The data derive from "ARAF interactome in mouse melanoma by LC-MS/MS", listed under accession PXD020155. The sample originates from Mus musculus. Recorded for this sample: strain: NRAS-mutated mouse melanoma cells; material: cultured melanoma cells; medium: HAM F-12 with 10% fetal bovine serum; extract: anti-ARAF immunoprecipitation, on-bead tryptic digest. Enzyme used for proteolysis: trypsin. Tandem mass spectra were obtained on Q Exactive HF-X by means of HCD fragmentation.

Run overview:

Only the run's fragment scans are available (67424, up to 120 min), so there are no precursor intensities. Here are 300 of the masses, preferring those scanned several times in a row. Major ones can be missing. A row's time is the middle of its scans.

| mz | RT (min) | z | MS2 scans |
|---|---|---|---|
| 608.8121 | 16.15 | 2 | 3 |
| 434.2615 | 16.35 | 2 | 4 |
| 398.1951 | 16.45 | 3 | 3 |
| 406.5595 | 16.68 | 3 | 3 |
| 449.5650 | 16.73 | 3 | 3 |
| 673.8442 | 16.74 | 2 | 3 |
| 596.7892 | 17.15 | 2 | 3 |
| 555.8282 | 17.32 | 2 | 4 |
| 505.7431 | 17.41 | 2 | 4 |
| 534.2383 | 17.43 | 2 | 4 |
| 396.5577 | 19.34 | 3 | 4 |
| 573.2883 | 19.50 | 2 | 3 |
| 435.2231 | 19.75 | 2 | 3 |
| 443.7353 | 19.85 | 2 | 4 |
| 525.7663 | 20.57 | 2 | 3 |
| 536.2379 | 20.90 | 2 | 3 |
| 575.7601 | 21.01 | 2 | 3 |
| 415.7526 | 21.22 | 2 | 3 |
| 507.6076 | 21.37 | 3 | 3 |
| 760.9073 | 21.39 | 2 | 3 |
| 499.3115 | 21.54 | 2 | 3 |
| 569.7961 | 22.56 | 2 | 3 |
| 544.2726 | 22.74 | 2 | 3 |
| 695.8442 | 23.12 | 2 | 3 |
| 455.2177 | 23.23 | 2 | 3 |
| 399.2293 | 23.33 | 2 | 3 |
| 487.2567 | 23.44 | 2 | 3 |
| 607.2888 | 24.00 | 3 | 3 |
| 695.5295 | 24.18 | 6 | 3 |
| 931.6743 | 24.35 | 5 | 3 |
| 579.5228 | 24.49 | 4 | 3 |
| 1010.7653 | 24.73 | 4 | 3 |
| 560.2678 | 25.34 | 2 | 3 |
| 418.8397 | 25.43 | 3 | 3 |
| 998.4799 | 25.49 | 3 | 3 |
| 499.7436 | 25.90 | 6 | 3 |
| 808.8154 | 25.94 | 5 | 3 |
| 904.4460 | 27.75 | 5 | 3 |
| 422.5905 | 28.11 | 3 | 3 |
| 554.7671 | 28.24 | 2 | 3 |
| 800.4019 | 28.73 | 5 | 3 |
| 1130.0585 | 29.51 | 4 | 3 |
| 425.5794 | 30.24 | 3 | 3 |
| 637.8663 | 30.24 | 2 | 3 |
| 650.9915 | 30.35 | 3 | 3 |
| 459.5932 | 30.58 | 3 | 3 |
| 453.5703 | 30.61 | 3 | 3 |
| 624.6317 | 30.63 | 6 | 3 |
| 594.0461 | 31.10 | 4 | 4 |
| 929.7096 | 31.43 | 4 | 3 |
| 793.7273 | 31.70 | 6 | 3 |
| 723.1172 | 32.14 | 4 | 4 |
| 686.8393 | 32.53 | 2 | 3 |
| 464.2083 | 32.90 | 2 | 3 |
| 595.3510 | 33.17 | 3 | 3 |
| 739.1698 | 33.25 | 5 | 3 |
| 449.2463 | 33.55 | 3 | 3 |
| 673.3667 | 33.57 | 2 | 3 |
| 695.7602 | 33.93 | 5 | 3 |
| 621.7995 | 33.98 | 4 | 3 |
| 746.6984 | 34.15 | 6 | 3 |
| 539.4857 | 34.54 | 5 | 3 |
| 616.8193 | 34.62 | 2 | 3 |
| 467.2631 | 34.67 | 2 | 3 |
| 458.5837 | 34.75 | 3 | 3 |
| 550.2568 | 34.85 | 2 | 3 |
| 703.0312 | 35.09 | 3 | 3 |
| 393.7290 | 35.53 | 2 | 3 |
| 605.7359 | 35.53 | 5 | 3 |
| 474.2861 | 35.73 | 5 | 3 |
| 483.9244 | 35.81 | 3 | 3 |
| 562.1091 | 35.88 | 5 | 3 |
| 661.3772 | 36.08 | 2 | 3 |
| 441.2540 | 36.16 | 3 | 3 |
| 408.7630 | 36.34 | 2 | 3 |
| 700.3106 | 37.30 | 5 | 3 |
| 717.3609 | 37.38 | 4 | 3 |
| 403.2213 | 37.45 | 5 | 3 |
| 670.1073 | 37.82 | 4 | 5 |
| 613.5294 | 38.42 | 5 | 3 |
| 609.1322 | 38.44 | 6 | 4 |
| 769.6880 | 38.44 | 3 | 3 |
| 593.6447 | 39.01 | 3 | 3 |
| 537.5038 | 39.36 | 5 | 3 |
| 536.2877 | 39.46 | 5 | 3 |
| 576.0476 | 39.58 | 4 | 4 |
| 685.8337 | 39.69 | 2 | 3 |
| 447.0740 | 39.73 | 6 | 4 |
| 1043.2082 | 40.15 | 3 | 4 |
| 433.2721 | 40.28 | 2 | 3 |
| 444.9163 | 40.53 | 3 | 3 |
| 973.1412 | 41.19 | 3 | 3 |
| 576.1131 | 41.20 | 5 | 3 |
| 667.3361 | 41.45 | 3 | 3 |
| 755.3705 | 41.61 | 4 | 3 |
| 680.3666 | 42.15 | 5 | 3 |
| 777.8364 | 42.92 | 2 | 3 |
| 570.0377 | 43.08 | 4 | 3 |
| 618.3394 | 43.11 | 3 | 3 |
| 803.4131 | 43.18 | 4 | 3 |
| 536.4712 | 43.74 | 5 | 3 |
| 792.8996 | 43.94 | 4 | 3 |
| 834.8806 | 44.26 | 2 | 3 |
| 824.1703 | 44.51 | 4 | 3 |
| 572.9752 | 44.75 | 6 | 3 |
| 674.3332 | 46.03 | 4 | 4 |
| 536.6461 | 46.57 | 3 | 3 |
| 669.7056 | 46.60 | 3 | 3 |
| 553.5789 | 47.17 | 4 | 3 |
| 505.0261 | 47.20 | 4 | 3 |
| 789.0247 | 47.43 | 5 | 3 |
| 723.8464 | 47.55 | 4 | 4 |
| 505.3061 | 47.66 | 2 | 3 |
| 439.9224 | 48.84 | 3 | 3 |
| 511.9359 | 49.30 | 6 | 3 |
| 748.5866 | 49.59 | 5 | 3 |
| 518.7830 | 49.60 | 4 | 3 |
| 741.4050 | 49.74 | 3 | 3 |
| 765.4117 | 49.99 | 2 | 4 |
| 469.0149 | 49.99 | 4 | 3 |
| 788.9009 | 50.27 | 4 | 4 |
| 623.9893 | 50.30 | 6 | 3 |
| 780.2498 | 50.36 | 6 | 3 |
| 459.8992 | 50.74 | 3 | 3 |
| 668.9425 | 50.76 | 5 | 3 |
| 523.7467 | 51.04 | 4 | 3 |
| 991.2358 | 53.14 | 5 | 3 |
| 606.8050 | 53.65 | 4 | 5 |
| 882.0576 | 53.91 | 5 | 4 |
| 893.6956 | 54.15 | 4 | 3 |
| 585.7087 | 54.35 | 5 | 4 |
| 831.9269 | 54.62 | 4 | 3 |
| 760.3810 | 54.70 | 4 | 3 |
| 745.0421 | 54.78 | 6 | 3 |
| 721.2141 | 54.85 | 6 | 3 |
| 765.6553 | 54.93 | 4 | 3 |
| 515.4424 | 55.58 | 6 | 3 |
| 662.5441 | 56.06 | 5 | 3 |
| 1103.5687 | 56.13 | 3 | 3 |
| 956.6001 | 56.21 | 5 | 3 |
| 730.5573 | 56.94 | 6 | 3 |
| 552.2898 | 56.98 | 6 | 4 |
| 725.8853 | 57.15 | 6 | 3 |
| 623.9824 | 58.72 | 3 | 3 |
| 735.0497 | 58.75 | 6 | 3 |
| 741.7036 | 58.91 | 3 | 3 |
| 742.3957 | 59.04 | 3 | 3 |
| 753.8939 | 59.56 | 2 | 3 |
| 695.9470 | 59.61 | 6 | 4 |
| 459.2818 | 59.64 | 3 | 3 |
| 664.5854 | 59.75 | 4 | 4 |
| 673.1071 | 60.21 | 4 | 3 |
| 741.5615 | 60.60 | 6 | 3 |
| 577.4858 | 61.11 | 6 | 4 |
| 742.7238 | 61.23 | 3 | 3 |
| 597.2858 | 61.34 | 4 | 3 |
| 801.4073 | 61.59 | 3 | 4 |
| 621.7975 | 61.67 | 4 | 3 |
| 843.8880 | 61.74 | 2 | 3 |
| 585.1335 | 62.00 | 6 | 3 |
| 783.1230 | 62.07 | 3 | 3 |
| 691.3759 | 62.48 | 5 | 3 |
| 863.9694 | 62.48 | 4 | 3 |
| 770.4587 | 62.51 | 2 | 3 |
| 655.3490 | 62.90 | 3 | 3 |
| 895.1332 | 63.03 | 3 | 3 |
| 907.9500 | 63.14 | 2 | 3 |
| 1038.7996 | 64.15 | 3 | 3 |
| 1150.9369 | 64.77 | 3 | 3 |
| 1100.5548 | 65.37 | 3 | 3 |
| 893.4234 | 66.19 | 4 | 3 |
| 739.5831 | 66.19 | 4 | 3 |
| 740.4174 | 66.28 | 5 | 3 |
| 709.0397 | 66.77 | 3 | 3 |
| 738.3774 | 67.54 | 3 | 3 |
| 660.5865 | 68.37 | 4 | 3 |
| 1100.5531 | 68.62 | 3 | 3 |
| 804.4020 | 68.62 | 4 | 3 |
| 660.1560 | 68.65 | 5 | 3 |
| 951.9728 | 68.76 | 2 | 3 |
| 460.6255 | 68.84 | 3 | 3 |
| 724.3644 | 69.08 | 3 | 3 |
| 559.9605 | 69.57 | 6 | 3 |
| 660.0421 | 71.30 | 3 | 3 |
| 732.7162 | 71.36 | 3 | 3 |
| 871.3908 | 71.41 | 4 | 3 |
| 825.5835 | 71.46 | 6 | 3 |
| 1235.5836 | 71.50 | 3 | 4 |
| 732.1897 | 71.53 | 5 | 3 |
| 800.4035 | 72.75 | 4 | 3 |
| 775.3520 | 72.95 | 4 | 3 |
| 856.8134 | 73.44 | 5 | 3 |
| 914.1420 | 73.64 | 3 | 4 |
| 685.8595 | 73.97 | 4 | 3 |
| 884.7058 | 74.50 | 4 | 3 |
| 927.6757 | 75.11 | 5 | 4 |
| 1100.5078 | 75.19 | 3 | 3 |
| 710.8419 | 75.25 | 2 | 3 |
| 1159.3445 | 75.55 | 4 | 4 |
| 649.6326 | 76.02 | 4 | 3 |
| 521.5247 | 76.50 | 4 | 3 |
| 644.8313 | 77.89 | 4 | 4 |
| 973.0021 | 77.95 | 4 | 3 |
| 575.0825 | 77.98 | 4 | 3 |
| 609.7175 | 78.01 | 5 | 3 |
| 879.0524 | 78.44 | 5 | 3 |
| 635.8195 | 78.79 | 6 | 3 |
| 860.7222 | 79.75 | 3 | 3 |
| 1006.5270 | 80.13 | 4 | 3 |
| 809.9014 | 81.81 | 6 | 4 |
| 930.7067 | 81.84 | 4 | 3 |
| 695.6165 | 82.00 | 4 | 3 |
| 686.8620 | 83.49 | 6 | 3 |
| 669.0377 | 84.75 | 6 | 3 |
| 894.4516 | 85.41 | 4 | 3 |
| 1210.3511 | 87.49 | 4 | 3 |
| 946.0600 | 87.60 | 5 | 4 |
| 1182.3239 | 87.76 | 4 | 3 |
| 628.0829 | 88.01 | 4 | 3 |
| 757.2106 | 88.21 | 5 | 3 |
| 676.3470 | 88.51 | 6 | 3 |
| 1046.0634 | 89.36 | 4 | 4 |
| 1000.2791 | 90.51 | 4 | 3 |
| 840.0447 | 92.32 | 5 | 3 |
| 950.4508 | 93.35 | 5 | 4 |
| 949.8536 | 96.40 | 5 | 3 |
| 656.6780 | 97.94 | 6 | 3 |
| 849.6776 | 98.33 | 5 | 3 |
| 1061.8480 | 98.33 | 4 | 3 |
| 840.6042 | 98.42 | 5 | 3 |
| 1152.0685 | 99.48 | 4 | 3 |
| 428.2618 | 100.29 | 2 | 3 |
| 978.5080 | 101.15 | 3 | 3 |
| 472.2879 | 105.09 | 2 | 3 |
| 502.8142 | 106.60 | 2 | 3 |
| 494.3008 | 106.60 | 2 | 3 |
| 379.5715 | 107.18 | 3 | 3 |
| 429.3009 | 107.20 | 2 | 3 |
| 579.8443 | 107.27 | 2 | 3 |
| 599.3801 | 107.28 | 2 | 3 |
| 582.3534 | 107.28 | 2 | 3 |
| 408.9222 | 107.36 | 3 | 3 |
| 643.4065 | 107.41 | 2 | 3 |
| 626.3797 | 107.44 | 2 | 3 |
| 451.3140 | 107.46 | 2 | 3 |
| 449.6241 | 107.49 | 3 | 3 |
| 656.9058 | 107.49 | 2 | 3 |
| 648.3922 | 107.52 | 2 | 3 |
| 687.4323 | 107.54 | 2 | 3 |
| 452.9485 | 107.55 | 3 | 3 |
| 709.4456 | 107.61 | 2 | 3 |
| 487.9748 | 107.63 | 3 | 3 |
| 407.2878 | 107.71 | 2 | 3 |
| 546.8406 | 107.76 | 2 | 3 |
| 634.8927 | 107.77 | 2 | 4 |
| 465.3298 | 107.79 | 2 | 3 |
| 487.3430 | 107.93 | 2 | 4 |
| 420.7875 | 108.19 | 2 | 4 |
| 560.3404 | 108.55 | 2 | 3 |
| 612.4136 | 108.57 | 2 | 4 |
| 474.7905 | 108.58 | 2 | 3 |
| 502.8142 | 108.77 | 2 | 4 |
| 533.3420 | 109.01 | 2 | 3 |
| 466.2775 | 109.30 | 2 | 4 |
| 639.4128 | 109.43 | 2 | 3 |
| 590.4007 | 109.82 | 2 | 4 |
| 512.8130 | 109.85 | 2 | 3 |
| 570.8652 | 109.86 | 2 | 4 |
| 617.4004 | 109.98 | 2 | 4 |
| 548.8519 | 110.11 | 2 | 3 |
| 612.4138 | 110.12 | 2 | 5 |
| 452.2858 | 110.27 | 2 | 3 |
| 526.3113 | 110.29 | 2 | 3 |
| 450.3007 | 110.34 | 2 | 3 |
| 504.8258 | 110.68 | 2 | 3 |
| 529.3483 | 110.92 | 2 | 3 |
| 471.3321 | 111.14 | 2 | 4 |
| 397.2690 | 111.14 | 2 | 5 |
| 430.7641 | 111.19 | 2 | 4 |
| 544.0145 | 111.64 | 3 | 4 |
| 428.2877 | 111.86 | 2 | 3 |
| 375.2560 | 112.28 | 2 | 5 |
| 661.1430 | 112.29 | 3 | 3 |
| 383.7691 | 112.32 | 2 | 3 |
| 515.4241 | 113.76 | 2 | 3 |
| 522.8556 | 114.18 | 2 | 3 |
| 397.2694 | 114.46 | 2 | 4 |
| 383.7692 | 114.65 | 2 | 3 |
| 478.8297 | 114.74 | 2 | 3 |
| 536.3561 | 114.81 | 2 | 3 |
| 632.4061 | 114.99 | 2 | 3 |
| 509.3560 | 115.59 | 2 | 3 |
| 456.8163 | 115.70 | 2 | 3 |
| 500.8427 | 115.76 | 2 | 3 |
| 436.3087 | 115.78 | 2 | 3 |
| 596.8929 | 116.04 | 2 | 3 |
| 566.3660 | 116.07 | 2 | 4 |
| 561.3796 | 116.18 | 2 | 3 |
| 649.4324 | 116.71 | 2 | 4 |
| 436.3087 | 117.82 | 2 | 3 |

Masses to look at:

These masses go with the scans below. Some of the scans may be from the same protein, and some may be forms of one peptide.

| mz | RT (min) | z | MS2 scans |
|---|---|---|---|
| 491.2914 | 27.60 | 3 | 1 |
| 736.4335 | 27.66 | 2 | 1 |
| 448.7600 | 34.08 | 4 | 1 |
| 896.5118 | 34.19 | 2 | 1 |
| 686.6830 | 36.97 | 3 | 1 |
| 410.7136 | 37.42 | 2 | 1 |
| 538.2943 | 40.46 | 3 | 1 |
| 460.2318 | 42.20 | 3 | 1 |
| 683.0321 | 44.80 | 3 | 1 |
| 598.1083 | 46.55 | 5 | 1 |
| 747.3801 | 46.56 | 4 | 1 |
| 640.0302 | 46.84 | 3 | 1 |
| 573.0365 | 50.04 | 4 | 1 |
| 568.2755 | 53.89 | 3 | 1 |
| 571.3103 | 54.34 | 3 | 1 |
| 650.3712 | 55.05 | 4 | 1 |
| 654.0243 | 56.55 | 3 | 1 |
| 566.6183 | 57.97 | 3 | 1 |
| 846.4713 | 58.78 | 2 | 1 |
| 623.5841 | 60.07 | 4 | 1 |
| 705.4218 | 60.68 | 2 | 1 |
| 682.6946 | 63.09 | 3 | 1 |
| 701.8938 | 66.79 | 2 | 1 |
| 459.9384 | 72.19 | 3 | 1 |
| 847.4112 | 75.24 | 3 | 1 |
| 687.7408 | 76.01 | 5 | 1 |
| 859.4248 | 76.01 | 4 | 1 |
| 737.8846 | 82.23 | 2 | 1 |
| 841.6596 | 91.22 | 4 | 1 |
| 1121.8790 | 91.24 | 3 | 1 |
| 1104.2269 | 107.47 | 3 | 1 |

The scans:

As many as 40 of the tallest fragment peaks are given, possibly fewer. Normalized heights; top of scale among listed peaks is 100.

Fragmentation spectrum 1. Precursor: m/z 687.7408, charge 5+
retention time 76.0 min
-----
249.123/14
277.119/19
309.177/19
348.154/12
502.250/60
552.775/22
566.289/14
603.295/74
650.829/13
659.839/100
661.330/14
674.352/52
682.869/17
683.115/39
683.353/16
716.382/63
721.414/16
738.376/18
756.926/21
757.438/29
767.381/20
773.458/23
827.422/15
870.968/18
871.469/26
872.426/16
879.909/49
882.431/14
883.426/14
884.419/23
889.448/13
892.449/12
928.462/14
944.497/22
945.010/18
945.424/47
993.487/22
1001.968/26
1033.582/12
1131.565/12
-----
Likeliest peptide: FEALDIEKAEHMETNMLILTTPSSDTRQGR selected as M+1, probability 90%
Interpreted peaks: y5++ = 309.177, y9++ = 502.250, y10++ +T = 552.775, y11++ +T = 603.295, y12++ +L = 659.839, y13++ +I = 716.382, b2 +FE = 277.119, b3 +A = 348.154, b15++ = 879.909, b16++ +M = 945.424, b17++ +L = 1001.968, b23+++ = 872.426, y12-H2O++ = 650.829, a2 = 249.123

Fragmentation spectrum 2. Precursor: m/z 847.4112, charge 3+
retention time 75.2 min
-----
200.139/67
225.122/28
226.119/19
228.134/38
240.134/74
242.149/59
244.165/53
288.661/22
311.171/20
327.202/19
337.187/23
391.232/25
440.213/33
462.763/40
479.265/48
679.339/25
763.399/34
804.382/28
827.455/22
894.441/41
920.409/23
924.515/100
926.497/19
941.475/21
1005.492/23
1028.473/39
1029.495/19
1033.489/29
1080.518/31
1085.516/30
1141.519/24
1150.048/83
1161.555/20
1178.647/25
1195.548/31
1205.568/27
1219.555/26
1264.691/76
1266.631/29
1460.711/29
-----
Likeliest peptide: LQEDYDRIQLADWMEDKFPK, probability 99%
Interpreted peaks: y2 +PK = 244.165, y3 +F = 391.232, y6 +EDK = 763.399, y7 +M = 894.441, y8 +W = 1080.518, y9 +D = 1195.548, y17++ = 1085.516, y18++ +E = 1150.048, b2 +LQ = 242.149, b7 = 920.409, b8 +I = 1033.489, b9 +Q = 1161.555, b12 +LAD = 1460.711, y18-NH3++ = 1141.519, y19-NH3++ = 1205.568, b2-NH3 = 225.122

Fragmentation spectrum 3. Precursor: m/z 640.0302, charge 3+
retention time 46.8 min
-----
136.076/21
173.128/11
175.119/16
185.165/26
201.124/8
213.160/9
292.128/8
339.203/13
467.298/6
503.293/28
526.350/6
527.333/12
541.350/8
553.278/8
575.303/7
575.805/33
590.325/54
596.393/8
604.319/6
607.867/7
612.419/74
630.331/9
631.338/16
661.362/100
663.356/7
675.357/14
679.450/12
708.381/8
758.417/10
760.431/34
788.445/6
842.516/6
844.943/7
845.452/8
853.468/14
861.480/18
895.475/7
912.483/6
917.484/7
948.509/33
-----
Likeliest peptide: VIKPLQYQSTVASGTVAR, probability 99%
Interpreted peaks: y1 +R = 175.119, y5 = 503.293, y6 +S = 590.325, y7 +A = 661.362, y8 +V = 760.431, y9 +T = 861.480, y10 +S = 948.509, y16++ = 853.468, b2 +VI = 213.160, b6 = 679.450, b7 +Y = 842.516, a2 = 185.165, int(TV-CO) = 173.128, int(TV) = 201.124, int(QY) = 292.128, int(PLQ) = 339.203, int(KPLQ) = 467.298, imm. Y = 136.076

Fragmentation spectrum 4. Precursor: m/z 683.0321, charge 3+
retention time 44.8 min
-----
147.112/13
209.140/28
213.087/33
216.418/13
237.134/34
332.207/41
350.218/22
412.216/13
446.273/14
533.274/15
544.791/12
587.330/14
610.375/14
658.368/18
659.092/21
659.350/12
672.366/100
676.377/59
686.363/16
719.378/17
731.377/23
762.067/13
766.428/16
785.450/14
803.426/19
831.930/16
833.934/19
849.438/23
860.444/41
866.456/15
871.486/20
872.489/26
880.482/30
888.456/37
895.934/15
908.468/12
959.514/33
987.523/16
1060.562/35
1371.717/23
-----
Likeliest peptide: HVLPASAPDVTSSLPEGKNK, probability 99%
Interpreted peaks: y1 +K = 147.112, y4 +GKN = 446.273, y6 +PE = 672.366, y7 +L = 785.450, y8 +S = 872.489, y9 +S = 959.514, y10 +T = 1060.562, y13 +PDV = 1371.717, y13++ = 686.363, y17++ = 849.438, b2 +HV = 237.134, b3 +L = 350.218, b7 = 676.377, b9 +PD = 888.456, b10 +V = 987.523, b11++ +T = 544.791, b3-H2O = 332.207, b6-H2O = 587.330, b7-H2O = 658.368, a2 = 209.140, int(PD) = 213.087, int(PEGK) = 412.216

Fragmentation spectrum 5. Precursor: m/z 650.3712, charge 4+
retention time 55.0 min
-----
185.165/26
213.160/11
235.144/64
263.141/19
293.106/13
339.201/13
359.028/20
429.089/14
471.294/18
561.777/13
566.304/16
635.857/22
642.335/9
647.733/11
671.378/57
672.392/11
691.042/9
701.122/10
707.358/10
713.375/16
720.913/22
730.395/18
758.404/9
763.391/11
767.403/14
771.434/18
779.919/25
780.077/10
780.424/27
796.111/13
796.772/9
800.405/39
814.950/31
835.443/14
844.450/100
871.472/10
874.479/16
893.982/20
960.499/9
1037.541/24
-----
Likeliest peptide: VIKPLQYQSTVASGTVARVEPNIK, probability 90%
Interpreted peaks: y4 = 471.294, y12++ = 635.857, y13++ +A = 671.378, y14++ +V = 720.913, y15++ +T = 771.434, y16++ +S = 814.950, y18++ +YQ = 960.499, y22+++ = 796.111, b2 +VI = 213.160, b22+++ = 780.424, a2 = 185.165, int(PLQ) = 339.201

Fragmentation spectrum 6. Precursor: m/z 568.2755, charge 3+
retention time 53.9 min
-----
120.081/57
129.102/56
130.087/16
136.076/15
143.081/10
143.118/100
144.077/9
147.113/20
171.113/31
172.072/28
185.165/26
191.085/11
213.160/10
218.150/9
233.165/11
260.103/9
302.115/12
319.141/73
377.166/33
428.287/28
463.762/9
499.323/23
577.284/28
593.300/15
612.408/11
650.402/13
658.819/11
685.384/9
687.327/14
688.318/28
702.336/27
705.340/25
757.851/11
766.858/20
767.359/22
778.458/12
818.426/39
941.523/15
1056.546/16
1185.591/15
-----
Likeliest peptide: GLESMEDYQFRTVK, probability 99%
Interpreted peaks: y1 +K = 147.113, y5 = 650.402, y6 +Q = 778.458, y7 +Y = 941.523, y8 +D = 1056.546, y9 +E = 1185.591, y9++ = 593.300, y10++ +M = 658.819, y11++ +S = 702.336, y12++ +E = 766.858, b2 +GL = 171.113, y1-H2O = 129.102, y1-NH3 = 130.087, y12-H2O++ = 757.851, a2 = 143.118, imm. F = 120.081, imm. Y = 136.076, y12++ iso1 = 767.359

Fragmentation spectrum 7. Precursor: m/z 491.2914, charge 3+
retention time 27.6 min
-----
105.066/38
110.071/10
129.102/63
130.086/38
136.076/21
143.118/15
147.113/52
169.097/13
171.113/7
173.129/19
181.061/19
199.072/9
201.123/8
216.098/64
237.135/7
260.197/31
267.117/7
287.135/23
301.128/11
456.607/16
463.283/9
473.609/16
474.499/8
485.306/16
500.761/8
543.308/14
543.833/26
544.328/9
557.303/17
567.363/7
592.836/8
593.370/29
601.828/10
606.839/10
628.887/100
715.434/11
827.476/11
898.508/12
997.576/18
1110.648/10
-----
Likeliest peptide: SQAVKDRAGSIVLK, probability 99%
Interpreted peaks: y1 +K = 147.113, y2 +L = 260.197, y10++ = 543.833, y11++ +V = 593.370, y12++ +A = 628.887, b2 +SQ = 216.098, b3 +A = 287.135, b10++ = 500.761, b11++ +I = 557.303, b12++ +V = 606.839, y1-H2O = 129.102, y1-NH3 = 130.086, b2-NH3 = 199.072, int(AV-CO) = 143.118, int(AV) = 171.113, int(SI-CO) = 173.129, int(SI) = 201.123

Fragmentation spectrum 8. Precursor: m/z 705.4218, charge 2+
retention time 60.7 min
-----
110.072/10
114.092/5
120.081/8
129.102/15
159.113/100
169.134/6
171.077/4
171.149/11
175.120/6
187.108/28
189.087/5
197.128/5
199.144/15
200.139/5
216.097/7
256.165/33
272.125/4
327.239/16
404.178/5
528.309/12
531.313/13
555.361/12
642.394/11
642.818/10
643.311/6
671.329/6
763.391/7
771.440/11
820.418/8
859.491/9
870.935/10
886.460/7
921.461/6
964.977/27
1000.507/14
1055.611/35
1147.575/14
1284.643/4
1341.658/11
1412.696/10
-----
Likeliest peptide: VVGVPVGSALPSTVK, probability 90%
Interpreted peaks: y5 = 531.313, y9 = 859.491, y11 +PV = 1055.611, y11++ = 528.309, b2 +VV = 199.144, b3 +G = 256.165, y1-H2O = 129.102, a2 = 171.149, int(GSA) = 216.097

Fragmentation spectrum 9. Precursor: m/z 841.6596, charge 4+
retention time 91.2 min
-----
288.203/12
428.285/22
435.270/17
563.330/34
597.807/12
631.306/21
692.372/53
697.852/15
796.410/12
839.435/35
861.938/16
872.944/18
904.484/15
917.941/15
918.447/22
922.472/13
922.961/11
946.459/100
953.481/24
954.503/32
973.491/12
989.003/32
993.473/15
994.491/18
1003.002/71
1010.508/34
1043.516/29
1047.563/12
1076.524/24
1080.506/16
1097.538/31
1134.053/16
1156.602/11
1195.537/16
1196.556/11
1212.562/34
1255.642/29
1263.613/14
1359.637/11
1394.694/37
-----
Likeliest peptide: STWRFHLDLTHPVEDGIFDSGNFEQFLR, probability 99%
Interpreted peaks: y2 +LR = 288.203, y3 +F = 435.270, y4 +Q = 563.330, y5 +E = 692.372, y6 +F = 839.435, y7 +N = 953.481, y8 +G = 1010.508, y9 +S = 1097.538, y10 +D = 1212.562, y11 +F = 1359.637, b8 = 1043.516, b9 +L = 1156.602, b11 +TH = 1394.694, b11++ = 697.852, b15++ = 917.941, b16++ +G = 946.459, b16+++ = 631.306, b17++ +I = 1003.002, b18++ +F = 1076.524, b19++ +D = 1134.053, y8-NH3 = 993.473, y9-NH3 = 1080.506, y10-NH3 = 1195.537, b17-NH3++ = 994.491, b15++ iso1 = 918.447

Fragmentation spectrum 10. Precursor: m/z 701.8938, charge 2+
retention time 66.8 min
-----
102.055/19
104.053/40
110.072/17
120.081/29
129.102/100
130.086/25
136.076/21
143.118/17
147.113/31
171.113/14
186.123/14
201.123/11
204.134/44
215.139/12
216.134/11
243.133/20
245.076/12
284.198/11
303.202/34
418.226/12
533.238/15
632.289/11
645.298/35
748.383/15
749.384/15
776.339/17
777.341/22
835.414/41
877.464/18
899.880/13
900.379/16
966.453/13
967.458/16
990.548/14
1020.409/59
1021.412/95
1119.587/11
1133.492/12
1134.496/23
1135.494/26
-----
Likeliest peptide: GILEINETSSVLK, probability 90%
Interpreted peaks: y1 +K = 147.113, y8 = 877.464, y9 +I = 990.548, y10 +E = 1119.587, b2 +GI = 171.113, b3 +L = 284.198, y1-H2O = 129.102, y1-NH3 = 130.086, a2 = 143.118, imm. E = 102.055

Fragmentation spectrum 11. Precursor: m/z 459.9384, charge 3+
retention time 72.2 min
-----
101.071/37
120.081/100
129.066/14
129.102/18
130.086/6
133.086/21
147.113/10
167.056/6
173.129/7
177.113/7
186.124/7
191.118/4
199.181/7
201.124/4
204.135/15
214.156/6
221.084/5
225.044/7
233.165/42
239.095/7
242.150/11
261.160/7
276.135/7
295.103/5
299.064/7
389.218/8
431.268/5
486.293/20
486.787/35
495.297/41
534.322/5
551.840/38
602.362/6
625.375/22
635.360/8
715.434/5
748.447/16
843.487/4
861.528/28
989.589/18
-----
Likeliest peptide: GAFIQLLRQFGK, probability 99%
Interpreted peaks: y1 +K = 147.113, y2 +G = 204.135, y5 +RQF = 635.360, y6 +L = 748.447, y7 +L = 861.528, y7++ = 431.268, y8 +Q = 989.589, y8++ = 495.297, y9++ +I = 551.840, y10++ +F = 625.375, b2 +GA = 129.066, b3 +F = 276.135, b4 +I = 389.218, y1-H2O = 129.102, y1-NH3 = 130.086, y2-H2O = 186.124, y8-NH3++ = 486.787, a2 = 101.071, int(IQ-CO) = 214.156, int(FI-CO) = 233.165, int(IQ) = 242.150, int(FI) = 261.160, imm. F = 120.081

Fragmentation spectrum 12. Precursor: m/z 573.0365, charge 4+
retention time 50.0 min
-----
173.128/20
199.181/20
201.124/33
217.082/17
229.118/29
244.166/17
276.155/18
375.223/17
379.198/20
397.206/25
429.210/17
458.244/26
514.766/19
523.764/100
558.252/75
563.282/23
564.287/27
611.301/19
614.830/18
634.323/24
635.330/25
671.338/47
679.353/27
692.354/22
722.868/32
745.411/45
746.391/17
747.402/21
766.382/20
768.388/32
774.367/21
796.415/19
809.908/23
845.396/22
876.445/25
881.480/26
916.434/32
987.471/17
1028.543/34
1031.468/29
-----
Likeliest peptide: KGQDELSSSESLFINKESYK, probability 99%
Interpreted peaks: y3 +SYK = 397.206, y6 +NKE = 768.388, y7 +I = 881.480, y8 +F = 1028.543, y8++ = 514.766, y10++ +SL = 614.830, y11++ +E = 679.353, y12++ +S = 722.868, y13++ +S = 766.382, y14++ +S = 809.908, b4 = 429.210, b5 +E = 558.252, b6 +L = 671.338, b8 +SS = 845.396, y3-H2O = 379.198

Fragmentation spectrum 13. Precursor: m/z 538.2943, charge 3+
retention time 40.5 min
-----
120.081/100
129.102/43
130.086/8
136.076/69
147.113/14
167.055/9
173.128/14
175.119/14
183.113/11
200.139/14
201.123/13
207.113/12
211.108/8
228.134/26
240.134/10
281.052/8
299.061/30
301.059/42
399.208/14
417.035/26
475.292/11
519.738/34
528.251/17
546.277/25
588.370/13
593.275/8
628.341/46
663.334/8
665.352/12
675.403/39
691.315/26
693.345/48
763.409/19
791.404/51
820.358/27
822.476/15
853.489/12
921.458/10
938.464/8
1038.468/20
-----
Likeliest peptide: VRVESGYFSLEKAK, probability 90%
Interpreted peaks: y1 +K = 147.113, y4 +EKA = 475.292, y5 +L = 588.370, y6 +S = 675.403, y7 +F = 822.476, b6 = 628.341, b7 +Y = 791.404, b8 +F = 938.464, y1-H2O = 129.102, y1-NH3 = 130.086, y2-H2O = 200.139, y2-NH3 = 201.123, b2-NH3++ = 120.081, b8-NH3 = 921.458, a7 = 763.409, imm. Y = 136.076

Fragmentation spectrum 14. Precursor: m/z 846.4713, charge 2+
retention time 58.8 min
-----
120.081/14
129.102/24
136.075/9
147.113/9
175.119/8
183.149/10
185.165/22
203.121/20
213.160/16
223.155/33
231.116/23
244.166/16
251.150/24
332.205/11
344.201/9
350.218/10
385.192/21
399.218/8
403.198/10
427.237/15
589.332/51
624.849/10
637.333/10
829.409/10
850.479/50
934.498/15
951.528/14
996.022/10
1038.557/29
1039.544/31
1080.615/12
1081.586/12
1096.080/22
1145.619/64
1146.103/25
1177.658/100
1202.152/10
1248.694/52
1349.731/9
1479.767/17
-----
Likeliest peptide: IVSGSPISTPSPSPLPR, probability 90%
Interpreted peaks: y1 +R = 175.119, y8 = 850.479, y9 +T = 951.528, y10 +S = 1038.557, y12 +PI = 1248.694, y12++ = 624.849, y15 +SGS = 1479.767, b2 +IV = 213.160, y9-NH3 = 934.498, a2 = 185.165

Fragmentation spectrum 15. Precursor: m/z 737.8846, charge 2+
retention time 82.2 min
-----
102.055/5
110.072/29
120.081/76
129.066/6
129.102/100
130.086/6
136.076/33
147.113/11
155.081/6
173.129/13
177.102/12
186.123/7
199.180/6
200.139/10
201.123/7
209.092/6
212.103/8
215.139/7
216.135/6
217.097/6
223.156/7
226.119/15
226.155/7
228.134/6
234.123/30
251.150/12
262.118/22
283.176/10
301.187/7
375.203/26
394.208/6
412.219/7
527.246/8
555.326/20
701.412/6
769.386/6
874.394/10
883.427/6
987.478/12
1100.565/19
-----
Likeliest peptide: NFIIISNYFESK, probability 90%
Interpreted peaks: y1 +K = 147.113, y7 = 874.394, y8 +I = 987.478, y9 +I = 1100.565, b2 +NF = 262.118, b3 +I = 375.203, y1-H2O = 129.102, y1-NH3 = 130.086, y2-H2O = 216.135, a2 = 234.123, int(IS-CO) = 173.129, int(IS) = 201.123, imm. E = 102.055, imm. F = 120.081, imm. Y = 136.076

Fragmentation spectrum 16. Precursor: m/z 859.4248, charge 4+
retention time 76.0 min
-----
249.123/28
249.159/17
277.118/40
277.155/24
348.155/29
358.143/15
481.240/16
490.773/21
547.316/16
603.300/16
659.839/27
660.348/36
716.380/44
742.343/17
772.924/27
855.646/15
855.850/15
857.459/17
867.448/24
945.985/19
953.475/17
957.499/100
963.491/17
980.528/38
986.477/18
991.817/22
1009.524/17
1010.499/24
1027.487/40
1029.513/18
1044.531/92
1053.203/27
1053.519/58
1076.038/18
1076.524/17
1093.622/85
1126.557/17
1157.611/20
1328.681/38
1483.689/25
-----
Likeliest peptide: FEALDIEKAEHMETNMLILTTPSSDTRQGR selected as M+1, probability 90%
Interpreted peaks: y11++ = 603.300, y12++ +L = 659.839, y13++ +I = 716.380, y14++ +L = 772.924, y17++ +TNM = 945.985, y19++ +ME = 1076.038, y25+++ = 953.475, y26+++ +D = 991.817, y27+++ +L = 1029.513, b2 +FE = 277.118, b3 +A = 348.155, a2 = 249.123

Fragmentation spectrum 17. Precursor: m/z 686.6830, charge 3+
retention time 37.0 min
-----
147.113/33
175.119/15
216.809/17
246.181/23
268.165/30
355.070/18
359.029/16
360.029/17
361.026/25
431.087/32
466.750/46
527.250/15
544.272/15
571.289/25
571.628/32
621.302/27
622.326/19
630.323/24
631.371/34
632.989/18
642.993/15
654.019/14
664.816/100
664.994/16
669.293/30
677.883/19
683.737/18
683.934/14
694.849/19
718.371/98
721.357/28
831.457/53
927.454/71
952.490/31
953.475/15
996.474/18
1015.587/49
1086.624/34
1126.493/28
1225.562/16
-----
Likeliest peptide: GPPGPAGTNGIPGTRGPSGEPGK, probability 40%; or other, probability 60%
Interpreted peaks: y1 +K = 147.113, y21++ = 952.490

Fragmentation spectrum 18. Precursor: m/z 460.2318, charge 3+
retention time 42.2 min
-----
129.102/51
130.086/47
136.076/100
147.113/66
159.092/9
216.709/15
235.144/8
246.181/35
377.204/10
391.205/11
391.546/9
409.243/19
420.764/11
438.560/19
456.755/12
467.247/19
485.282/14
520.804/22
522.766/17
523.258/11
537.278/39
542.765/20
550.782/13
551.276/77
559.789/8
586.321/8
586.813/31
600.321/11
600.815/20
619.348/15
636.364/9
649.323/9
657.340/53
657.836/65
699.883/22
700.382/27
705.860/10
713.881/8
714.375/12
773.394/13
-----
Likeliest peptide: STLWQEEMRAK, probability 60%; or other, probability 40%
Interpreted peaks: y1 +K = 147.113, y1-H2O = 129.102, y1-NH3 = 130.086, imm. W = 159.092

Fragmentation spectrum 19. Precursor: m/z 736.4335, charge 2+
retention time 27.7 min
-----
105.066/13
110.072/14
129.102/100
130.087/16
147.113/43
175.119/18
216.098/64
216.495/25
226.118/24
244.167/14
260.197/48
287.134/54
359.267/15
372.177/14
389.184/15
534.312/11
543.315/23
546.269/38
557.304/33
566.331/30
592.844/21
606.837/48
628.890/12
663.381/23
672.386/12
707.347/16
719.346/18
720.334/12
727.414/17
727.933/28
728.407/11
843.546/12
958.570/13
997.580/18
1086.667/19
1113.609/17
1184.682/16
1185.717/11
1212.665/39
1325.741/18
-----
Same neutral mass as scan 7, at another charge and at about the same time. Shared peaks include scan 7's b2, b3, b11++, b12++, y1, y2 and y12++.
Likeliest peptide: SQAVKDRAGSIVLK, probability 99%
Interpreted peaks: y1 +K = 147.113, y2 +L = 260.197, y3 +V = 359.267, y8 = 843.546, y9 +D = 958.570, y10 +K = 1086.667, y11 +V = 1185.717, y12++ +A = 628.890, b2 +SQ = 216.098, b3 +A = 287.134, b11 = 1113.609, b11++ = 557.304, b12 +V = 1212.665, b12++ = 606.837, b13 +L = 1325.741, b13++ = 663.381, y1-H2O = 129.102, y1-NH3 = 130.087, a12 = 1184.682, parent-H2O++ = 727.414, parent-NH3++ = 727.933

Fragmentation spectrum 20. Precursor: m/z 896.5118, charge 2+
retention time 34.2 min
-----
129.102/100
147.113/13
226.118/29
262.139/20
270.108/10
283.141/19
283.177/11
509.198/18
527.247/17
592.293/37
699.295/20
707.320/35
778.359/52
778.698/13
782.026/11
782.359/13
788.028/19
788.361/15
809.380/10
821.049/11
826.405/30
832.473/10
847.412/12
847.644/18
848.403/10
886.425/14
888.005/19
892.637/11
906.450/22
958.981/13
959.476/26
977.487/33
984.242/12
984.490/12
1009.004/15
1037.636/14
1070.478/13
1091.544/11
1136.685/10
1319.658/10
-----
Likeliest peptide: TGNLGNVVHIERLKNK, probability 60%; or other, probability 40%
Interpreted peaks: y1 +K = 147.113, y8 = 1037.636, y9 +V = 1136.685, y1-H2O = 129.102, parent-NH3++ = 888.005

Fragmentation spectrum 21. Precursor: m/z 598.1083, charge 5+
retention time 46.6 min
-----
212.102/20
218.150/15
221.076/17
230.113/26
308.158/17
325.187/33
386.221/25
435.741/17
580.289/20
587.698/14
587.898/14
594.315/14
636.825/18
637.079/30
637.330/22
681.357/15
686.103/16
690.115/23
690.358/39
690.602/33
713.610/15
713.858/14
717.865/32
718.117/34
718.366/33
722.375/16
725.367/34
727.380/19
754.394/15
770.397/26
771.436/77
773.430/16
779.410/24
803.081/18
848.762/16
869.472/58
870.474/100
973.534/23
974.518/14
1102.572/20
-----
Likeliest peptide: TQNVHVEIEQRWHQVETTPLREEK, probability 90%
Interpreted peaks: y6 = 771.436, y6++ = 386.221, y8 +TT = 973.534, y9 +E = 1102.572, y19+++ = 803.081, y20+++ +H = 848.762, b2 +TQ = 230.113, b5 +NVH = 580.289, y12-NH3++ = 725.367, b2-H2O = 212.102

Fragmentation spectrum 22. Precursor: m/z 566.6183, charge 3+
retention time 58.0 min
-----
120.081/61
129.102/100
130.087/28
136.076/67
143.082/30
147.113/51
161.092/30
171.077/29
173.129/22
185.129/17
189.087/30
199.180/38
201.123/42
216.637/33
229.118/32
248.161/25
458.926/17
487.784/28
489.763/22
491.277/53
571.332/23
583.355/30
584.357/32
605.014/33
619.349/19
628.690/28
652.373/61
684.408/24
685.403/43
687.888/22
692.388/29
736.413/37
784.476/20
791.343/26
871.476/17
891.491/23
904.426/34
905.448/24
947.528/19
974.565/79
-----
Likeliest peptide: STESSMTPDLLNFKK, probability 60%; or other, probability 40%
Interpreted peaks: y1 +K = 147.113, y8 = 974.565, y8++ = 487.784, b2 +ST = 189.087, y1-H2O = 129.102, y1-NH3 = 130.087, b2-H2O = 171.077, a2 = 161.092, imm. F = 120.081

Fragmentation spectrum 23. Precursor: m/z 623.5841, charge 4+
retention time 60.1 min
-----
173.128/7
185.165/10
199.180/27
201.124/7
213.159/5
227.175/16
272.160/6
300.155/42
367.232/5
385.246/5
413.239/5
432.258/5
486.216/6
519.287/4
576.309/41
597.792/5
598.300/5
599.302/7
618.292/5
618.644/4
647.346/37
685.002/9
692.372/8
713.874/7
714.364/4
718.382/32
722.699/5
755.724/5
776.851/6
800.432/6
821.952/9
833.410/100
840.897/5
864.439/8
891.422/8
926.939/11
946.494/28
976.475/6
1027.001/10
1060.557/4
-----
Likeliest peptide: LLVITVATKENDGFHRFMNSAK, probability 90%
Interpreted peaks: y10++ = 597.792, y13++ +END = 776.851, y14++ +K = 840.897, y15++ +T = 891.422, y16++ +A = 926.939, y16+++ = 618.292, y17++ +V = 976.475, y18++ +T = 1027.001, y18+++ = 685.002, y19+++ +I = 722.699, y20+++ +V = 755.724, b2 +LL = 227.175, y2-NH3 = 201.124, a2 = 199.180, int(TVA) = 272.160, int(ITVA) = 385.246

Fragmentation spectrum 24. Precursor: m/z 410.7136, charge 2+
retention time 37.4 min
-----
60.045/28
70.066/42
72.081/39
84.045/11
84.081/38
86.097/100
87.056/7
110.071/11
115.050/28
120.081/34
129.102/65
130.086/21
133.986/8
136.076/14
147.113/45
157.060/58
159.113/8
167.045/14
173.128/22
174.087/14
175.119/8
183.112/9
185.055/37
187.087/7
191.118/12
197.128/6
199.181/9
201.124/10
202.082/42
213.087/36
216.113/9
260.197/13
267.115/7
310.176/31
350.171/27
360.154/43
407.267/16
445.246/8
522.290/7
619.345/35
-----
Likeliest peptide: SNPDFLK, probability 98%
Interpreted peaks: y1 +K = 147.113, y2 +L = 260.197, y3 +F = 407.267, y4 +D = 522.290, y5 +P = 619.345, y5++ = 310.176, b2 +SN = 202.082, y1-H2O = 129.102, y1-NH3 = 130.086, b2-NH3 = 185.055, a1 = 60.045, a2 = 174.087, int(PD) = 213.087, int(PDF) = 360.154, imm. P = 70.066, imm. K-NH3 = 84.081, imm. L/I = 86.097, imm. N = 87.056, imm. F = 120.081

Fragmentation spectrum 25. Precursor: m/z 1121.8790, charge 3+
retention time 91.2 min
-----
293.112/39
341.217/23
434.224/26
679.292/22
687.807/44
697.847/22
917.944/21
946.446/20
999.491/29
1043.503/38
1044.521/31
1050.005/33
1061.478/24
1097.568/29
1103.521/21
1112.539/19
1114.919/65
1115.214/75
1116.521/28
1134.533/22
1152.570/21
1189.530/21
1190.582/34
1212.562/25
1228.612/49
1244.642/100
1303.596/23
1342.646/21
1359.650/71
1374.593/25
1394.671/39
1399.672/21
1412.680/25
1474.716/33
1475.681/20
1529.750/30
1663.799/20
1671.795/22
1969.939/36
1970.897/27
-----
The same neutral mass as scan 9, in a different charge state and at about the same time. Recurring here: scan 9's b8, b11, b11++, b15++, b16++, y10 and y11.
Likeliest peptide: STWRFHLDLTHPVEDGIFDSGNFEQFLR, probability 60%; or other, probability 40%
Interpreted peaks: y10 = 1212.562, y11 +F = 1359.650, y13 +GI = 1529.750, y17 = 1969.939, b8 = 1043.503, b11 +LTH = 1394.671, b11++ = 697.847, b15++ = 917.944, b16++ +G = 946.446, y20-NH3++ = 1152.570, b12-NH3 = 1474.716

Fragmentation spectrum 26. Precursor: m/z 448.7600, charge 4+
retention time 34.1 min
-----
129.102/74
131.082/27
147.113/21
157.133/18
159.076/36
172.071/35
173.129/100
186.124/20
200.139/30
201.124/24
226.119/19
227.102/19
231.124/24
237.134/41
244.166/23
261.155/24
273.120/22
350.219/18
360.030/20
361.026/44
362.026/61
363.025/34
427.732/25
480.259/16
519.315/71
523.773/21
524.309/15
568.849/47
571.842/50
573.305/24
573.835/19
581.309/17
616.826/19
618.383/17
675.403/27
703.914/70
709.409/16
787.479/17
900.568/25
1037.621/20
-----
Likeliest peptide: TGNLGNVVHIERLKNK, probability 99%
Interpreted peaks: y1 +K = 147.113, y2 +N = 261.155, y2++ = 131.082, y6 = 787.479, y7 +I = 900.568, y8 +H = 1037.621, y8++ = 519.315, y9++ +V = 568.849, y10++ +V = 618.383, y11++ +N = 675.403, y12++ +G = 703.914, b2 +TG = 159.076, b3 +N = 273.120, y1-H2O = 129.102, int(VHI) = 350.219

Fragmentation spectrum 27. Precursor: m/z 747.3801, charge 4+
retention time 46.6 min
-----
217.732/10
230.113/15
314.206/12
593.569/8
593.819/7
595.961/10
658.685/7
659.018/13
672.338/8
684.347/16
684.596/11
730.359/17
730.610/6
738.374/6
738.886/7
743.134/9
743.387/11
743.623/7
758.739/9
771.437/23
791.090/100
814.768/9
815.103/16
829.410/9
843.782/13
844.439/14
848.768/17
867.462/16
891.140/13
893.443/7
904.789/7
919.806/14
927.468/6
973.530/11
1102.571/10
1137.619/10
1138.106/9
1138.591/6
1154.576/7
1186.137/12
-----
The same neutral mass as scan 21, in a different charge state and at about the same time. Recurring here: that scan's b2, y6, y8, y9 and y20+++.
Likeliest peptide: TQNVHVEIEQRWHQVETTPLREEK, probability 90%
Interpreted peaks: y6 = 771.437, y8 +TT = 973.530, y9 +E = 1102.571, y18++ = 1154.576, y20+++ +HV = 848.768, y22+++ +NV = 919.806, b2 +TQ = 230.113, b13++ = 829.410, b14++ +Q = 893.443, b14+++ = 595.961

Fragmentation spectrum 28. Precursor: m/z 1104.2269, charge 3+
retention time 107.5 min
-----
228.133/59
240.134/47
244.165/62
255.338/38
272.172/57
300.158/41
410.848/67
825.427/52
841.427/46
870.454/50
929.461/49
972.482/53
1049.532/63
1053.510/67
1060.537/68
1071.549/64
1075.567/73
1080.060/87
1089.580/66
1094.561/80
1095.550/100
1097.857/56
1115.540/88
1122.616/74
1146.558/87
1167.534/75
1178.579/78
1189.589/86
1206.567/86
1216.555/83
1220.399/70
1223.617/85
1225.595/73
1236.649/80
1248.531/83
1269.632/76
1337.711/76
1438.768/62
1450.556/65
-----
Likeliest peptide: unassigned

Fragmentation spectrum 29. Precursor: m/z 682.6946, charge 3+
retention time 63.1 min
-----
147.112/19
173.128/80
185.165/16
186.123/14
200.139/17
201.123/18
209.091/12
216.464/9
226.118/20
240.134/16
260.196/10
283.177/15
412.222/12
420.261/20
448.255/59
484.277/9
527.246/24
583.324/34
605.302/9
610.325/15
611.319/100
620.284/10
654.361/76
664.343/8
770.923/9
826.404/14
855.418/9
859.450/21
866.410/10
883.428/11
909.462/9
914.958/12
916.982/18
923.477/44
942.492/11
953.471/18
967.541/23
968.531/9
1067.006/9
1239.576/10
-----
Likeliest peptide: TVQGYRLTNAGYDYLALK, probability 90%
Interpreted peaks: y1 +K = 147.112, y2 +L = 260.196, y8 = 942.492, y15++ = 859.450, y16++ +Q = 923.477, b2 +TV = 201.123, y16-NH3++ = 914.958, a2 = 173.128

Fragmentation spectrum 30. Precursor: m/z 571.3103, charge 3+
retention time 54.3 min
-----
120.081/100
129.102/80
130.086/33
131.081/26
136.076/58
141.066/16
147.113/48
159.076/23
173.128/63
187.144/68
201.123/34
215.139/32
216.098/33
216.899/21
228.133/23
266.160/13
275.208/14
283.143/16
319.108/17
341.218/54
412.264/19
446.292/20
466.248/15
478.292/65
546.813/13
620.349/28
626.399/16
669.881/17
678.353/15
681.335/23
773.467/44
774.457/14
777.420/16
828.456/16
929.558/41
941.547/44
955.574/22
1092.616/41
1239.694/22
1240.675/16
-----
Likeliest peptide: GTSGAVFYGVFTLHKK, probability 99%
Interpreted peaks: y1 +K = 147.113, y2 +K = 275.208, y3 +H = 412.264, y5 +TL = 626.399, y6 +F = 773.467, y8 +GV = 929.558, y9 +Y = 1092.616, y9++ = 546.813, y10 +F = 1239.694, y10++ = 620.349, y11++ +V = 669.881, y14++ +SGA = 777.420, b2 +GT = 159.076, y1-H2O = 129.102, y1-NH3 = 130.086, b2-H2O = 141.066, a2 = 131.081, int(TL-CO) = 187.144, int(TL) = 215.139, int(SGA) = 216.098, int(GAV) = 228.133, int(HK) = 266.160, imm. F = 120.081, imm. Y = 136.076

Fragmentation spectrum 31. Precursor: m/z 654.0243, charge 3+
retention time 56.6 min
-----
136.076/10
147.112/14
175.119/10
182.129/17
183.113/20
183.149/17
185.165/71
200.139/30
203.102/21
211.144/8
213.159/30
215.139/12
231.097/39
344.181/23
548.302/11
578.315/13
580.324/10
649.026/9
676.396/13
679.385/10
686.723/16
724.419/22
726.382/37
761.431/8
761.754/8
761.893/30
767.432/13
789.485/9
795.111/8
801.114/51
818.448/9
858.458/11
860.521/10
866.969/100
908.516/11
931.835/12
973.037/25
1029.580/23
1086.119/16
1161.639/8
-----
Likeliest peptide: QVPIAPLHLSLEDRSER, probability 90%
Interpreted peaks: y1 +R = 175.119, y12++ = 726.382, y14++ +IA = 818.448, y15++ +P = 866.969, y15+++ = 578.315, y15-NH3++ = 858.458, a2 = 200.139

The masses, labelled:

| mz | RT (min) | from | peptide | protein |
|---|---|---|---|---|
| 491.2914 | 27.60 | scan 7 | SQAVKDRAGSIVLK | Arpc5 |
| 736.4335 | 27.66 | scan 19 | SQAVKDRAGSIVLK | Arpc5 |
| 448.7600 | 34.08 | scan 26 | TGNLGNVVHIERLKNK | Rpl22l1 |
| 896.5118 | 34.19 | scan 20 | TGNLGNVVHIERLKNK (uncertain) | Rpl22l1, if the peptide is right |
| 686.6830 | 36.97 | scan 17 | GPPGPAGTNGIPGTRGPSGEPGK (only a guess) | Col3a1, if the peptide is right |
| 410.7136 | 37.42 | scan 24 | SNPDFLK | Mprip |
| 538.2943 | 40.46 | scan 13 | VRVESGYFSLEKAK | Mprip |
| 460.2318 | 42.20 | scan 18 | STLWQEEMRAK (uncertain) | Mprip, if the peptide is right |
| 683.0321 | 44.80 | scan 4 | HVLPASAPDVTSSLPEGKNK | Mprip |
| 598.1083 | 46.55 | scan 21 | TQNVHVEIEQRWHQVETTPLREEK | Mprip |
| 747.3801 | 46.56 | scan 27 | TQNVHVEIEQRWHQVETTPLREEK | Mprip |
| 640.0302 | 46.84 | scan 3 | VIKPLQYQSTVASGTVAR | Gnl2 |
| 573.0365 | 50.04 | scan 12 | KGQDELSSSESLFINKESYK | Mndal (or a close relative) |
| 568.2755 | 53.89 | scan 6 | GLESMEDYQFRTVK | Mndal |
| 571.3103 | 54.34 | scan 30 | GTSGAVFYGVFTLHKK | Mndal (or a close relative) |
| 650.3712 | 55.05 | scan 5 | VIKPLQYQSTVASGTVARVEPNIK | Gnl2 |
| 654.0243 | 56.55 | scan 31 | QVPIAPLHLSLEDRSER | Mprip |
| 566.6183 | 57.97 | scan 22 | STESSMTPDLLNFKK (uncertain) | Mprip, if the peptide is right |
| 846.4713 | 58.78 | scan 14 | IVSGSPISTPSPSPLPR | Yeats2 |
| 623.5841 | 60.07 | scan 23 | LLVITVATKENDGFHRFMNSAK | Plod2 |
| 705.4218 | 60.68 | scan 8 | VVGVPVGSALPSTVK | Yeats2 |
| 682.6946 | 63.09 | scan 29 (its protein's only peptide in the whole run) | TVQGYRLTNAGYDYLALK | Riok2 (rests on one peptide) |
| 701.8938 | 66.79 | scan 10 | GILEINETSSVLK | Mndal |
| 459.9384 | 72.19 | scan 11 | GAFIQLLRQFGK | Gnl2 |
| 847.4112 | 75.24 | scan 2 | LQEDYDRIQLADWMEDKFPK | Mndal |
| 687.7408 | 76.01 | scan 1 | FEALDIEKAEHMETNMLILTTPSSDTRQGR selected as M+1 | Mprip |
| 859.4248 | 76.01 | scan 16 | FEALDIEKAEHMETNMLILTTPSSDTRQGR selected as M+1 | Mprip |
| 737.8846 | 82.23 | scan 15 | NFIIISNYFESK | Mndal (or a close relative) |
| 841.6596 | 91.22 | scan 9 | STWRFHLDLTHPVEDGIFDSGNFEQFLR | Rpl22l1 |
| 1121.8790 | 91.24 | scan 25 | STWRFHLDLTHPVEDGIFDSGNFEQFLR (uncertain) | Rpl22l1, if the peptide is right |
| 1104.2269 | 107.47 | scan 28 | no label | - |

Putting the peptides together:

- Scans 1, 4, 13, 16, 21, 24, 27 and 31: 6 peptides of Myosin phosphatase Rho-interacting protein (Mprip, P97434). These scans cover residues 262-275, 307-336, 480-499, 628-668 and 992-998 of its 1024 residues. Scans 18 and 22 may belong here too.
- Scans 2, 6, 10, 12, 15 and 30: 6 peptides of Myeloid cell nuclear differentiation antigen-like protein (Mndal, D0QMC3). These scans cover residues 12-25, 38-57, 103-122, 367-391 and 420-435 of its 538 residues. 3 of the peptides could also come from a close relative.
- Scans 3, 5 and 11: 3 peptides of Nucleolar GTP-binding protein 2 (Gnl2, Q99LH1). These scans cover residues 56-79 and 292-303 of its 728 residues.
- Scans 8 and 14: 2 peptides of YEATS domain-containing protein 2 (Yeats2, Q3TUF7). These scans cover residues 460-476 and 648-662 of its 1407 residues.
- Scans 9 and 26: 2 peptides of Ribosomal protein eL22-like 1 (Rpl22l1, Q9D7S7). These scans cover residues 12-39 and 48-63 of its 122 residues. Scans 20 and 25 may belong here too.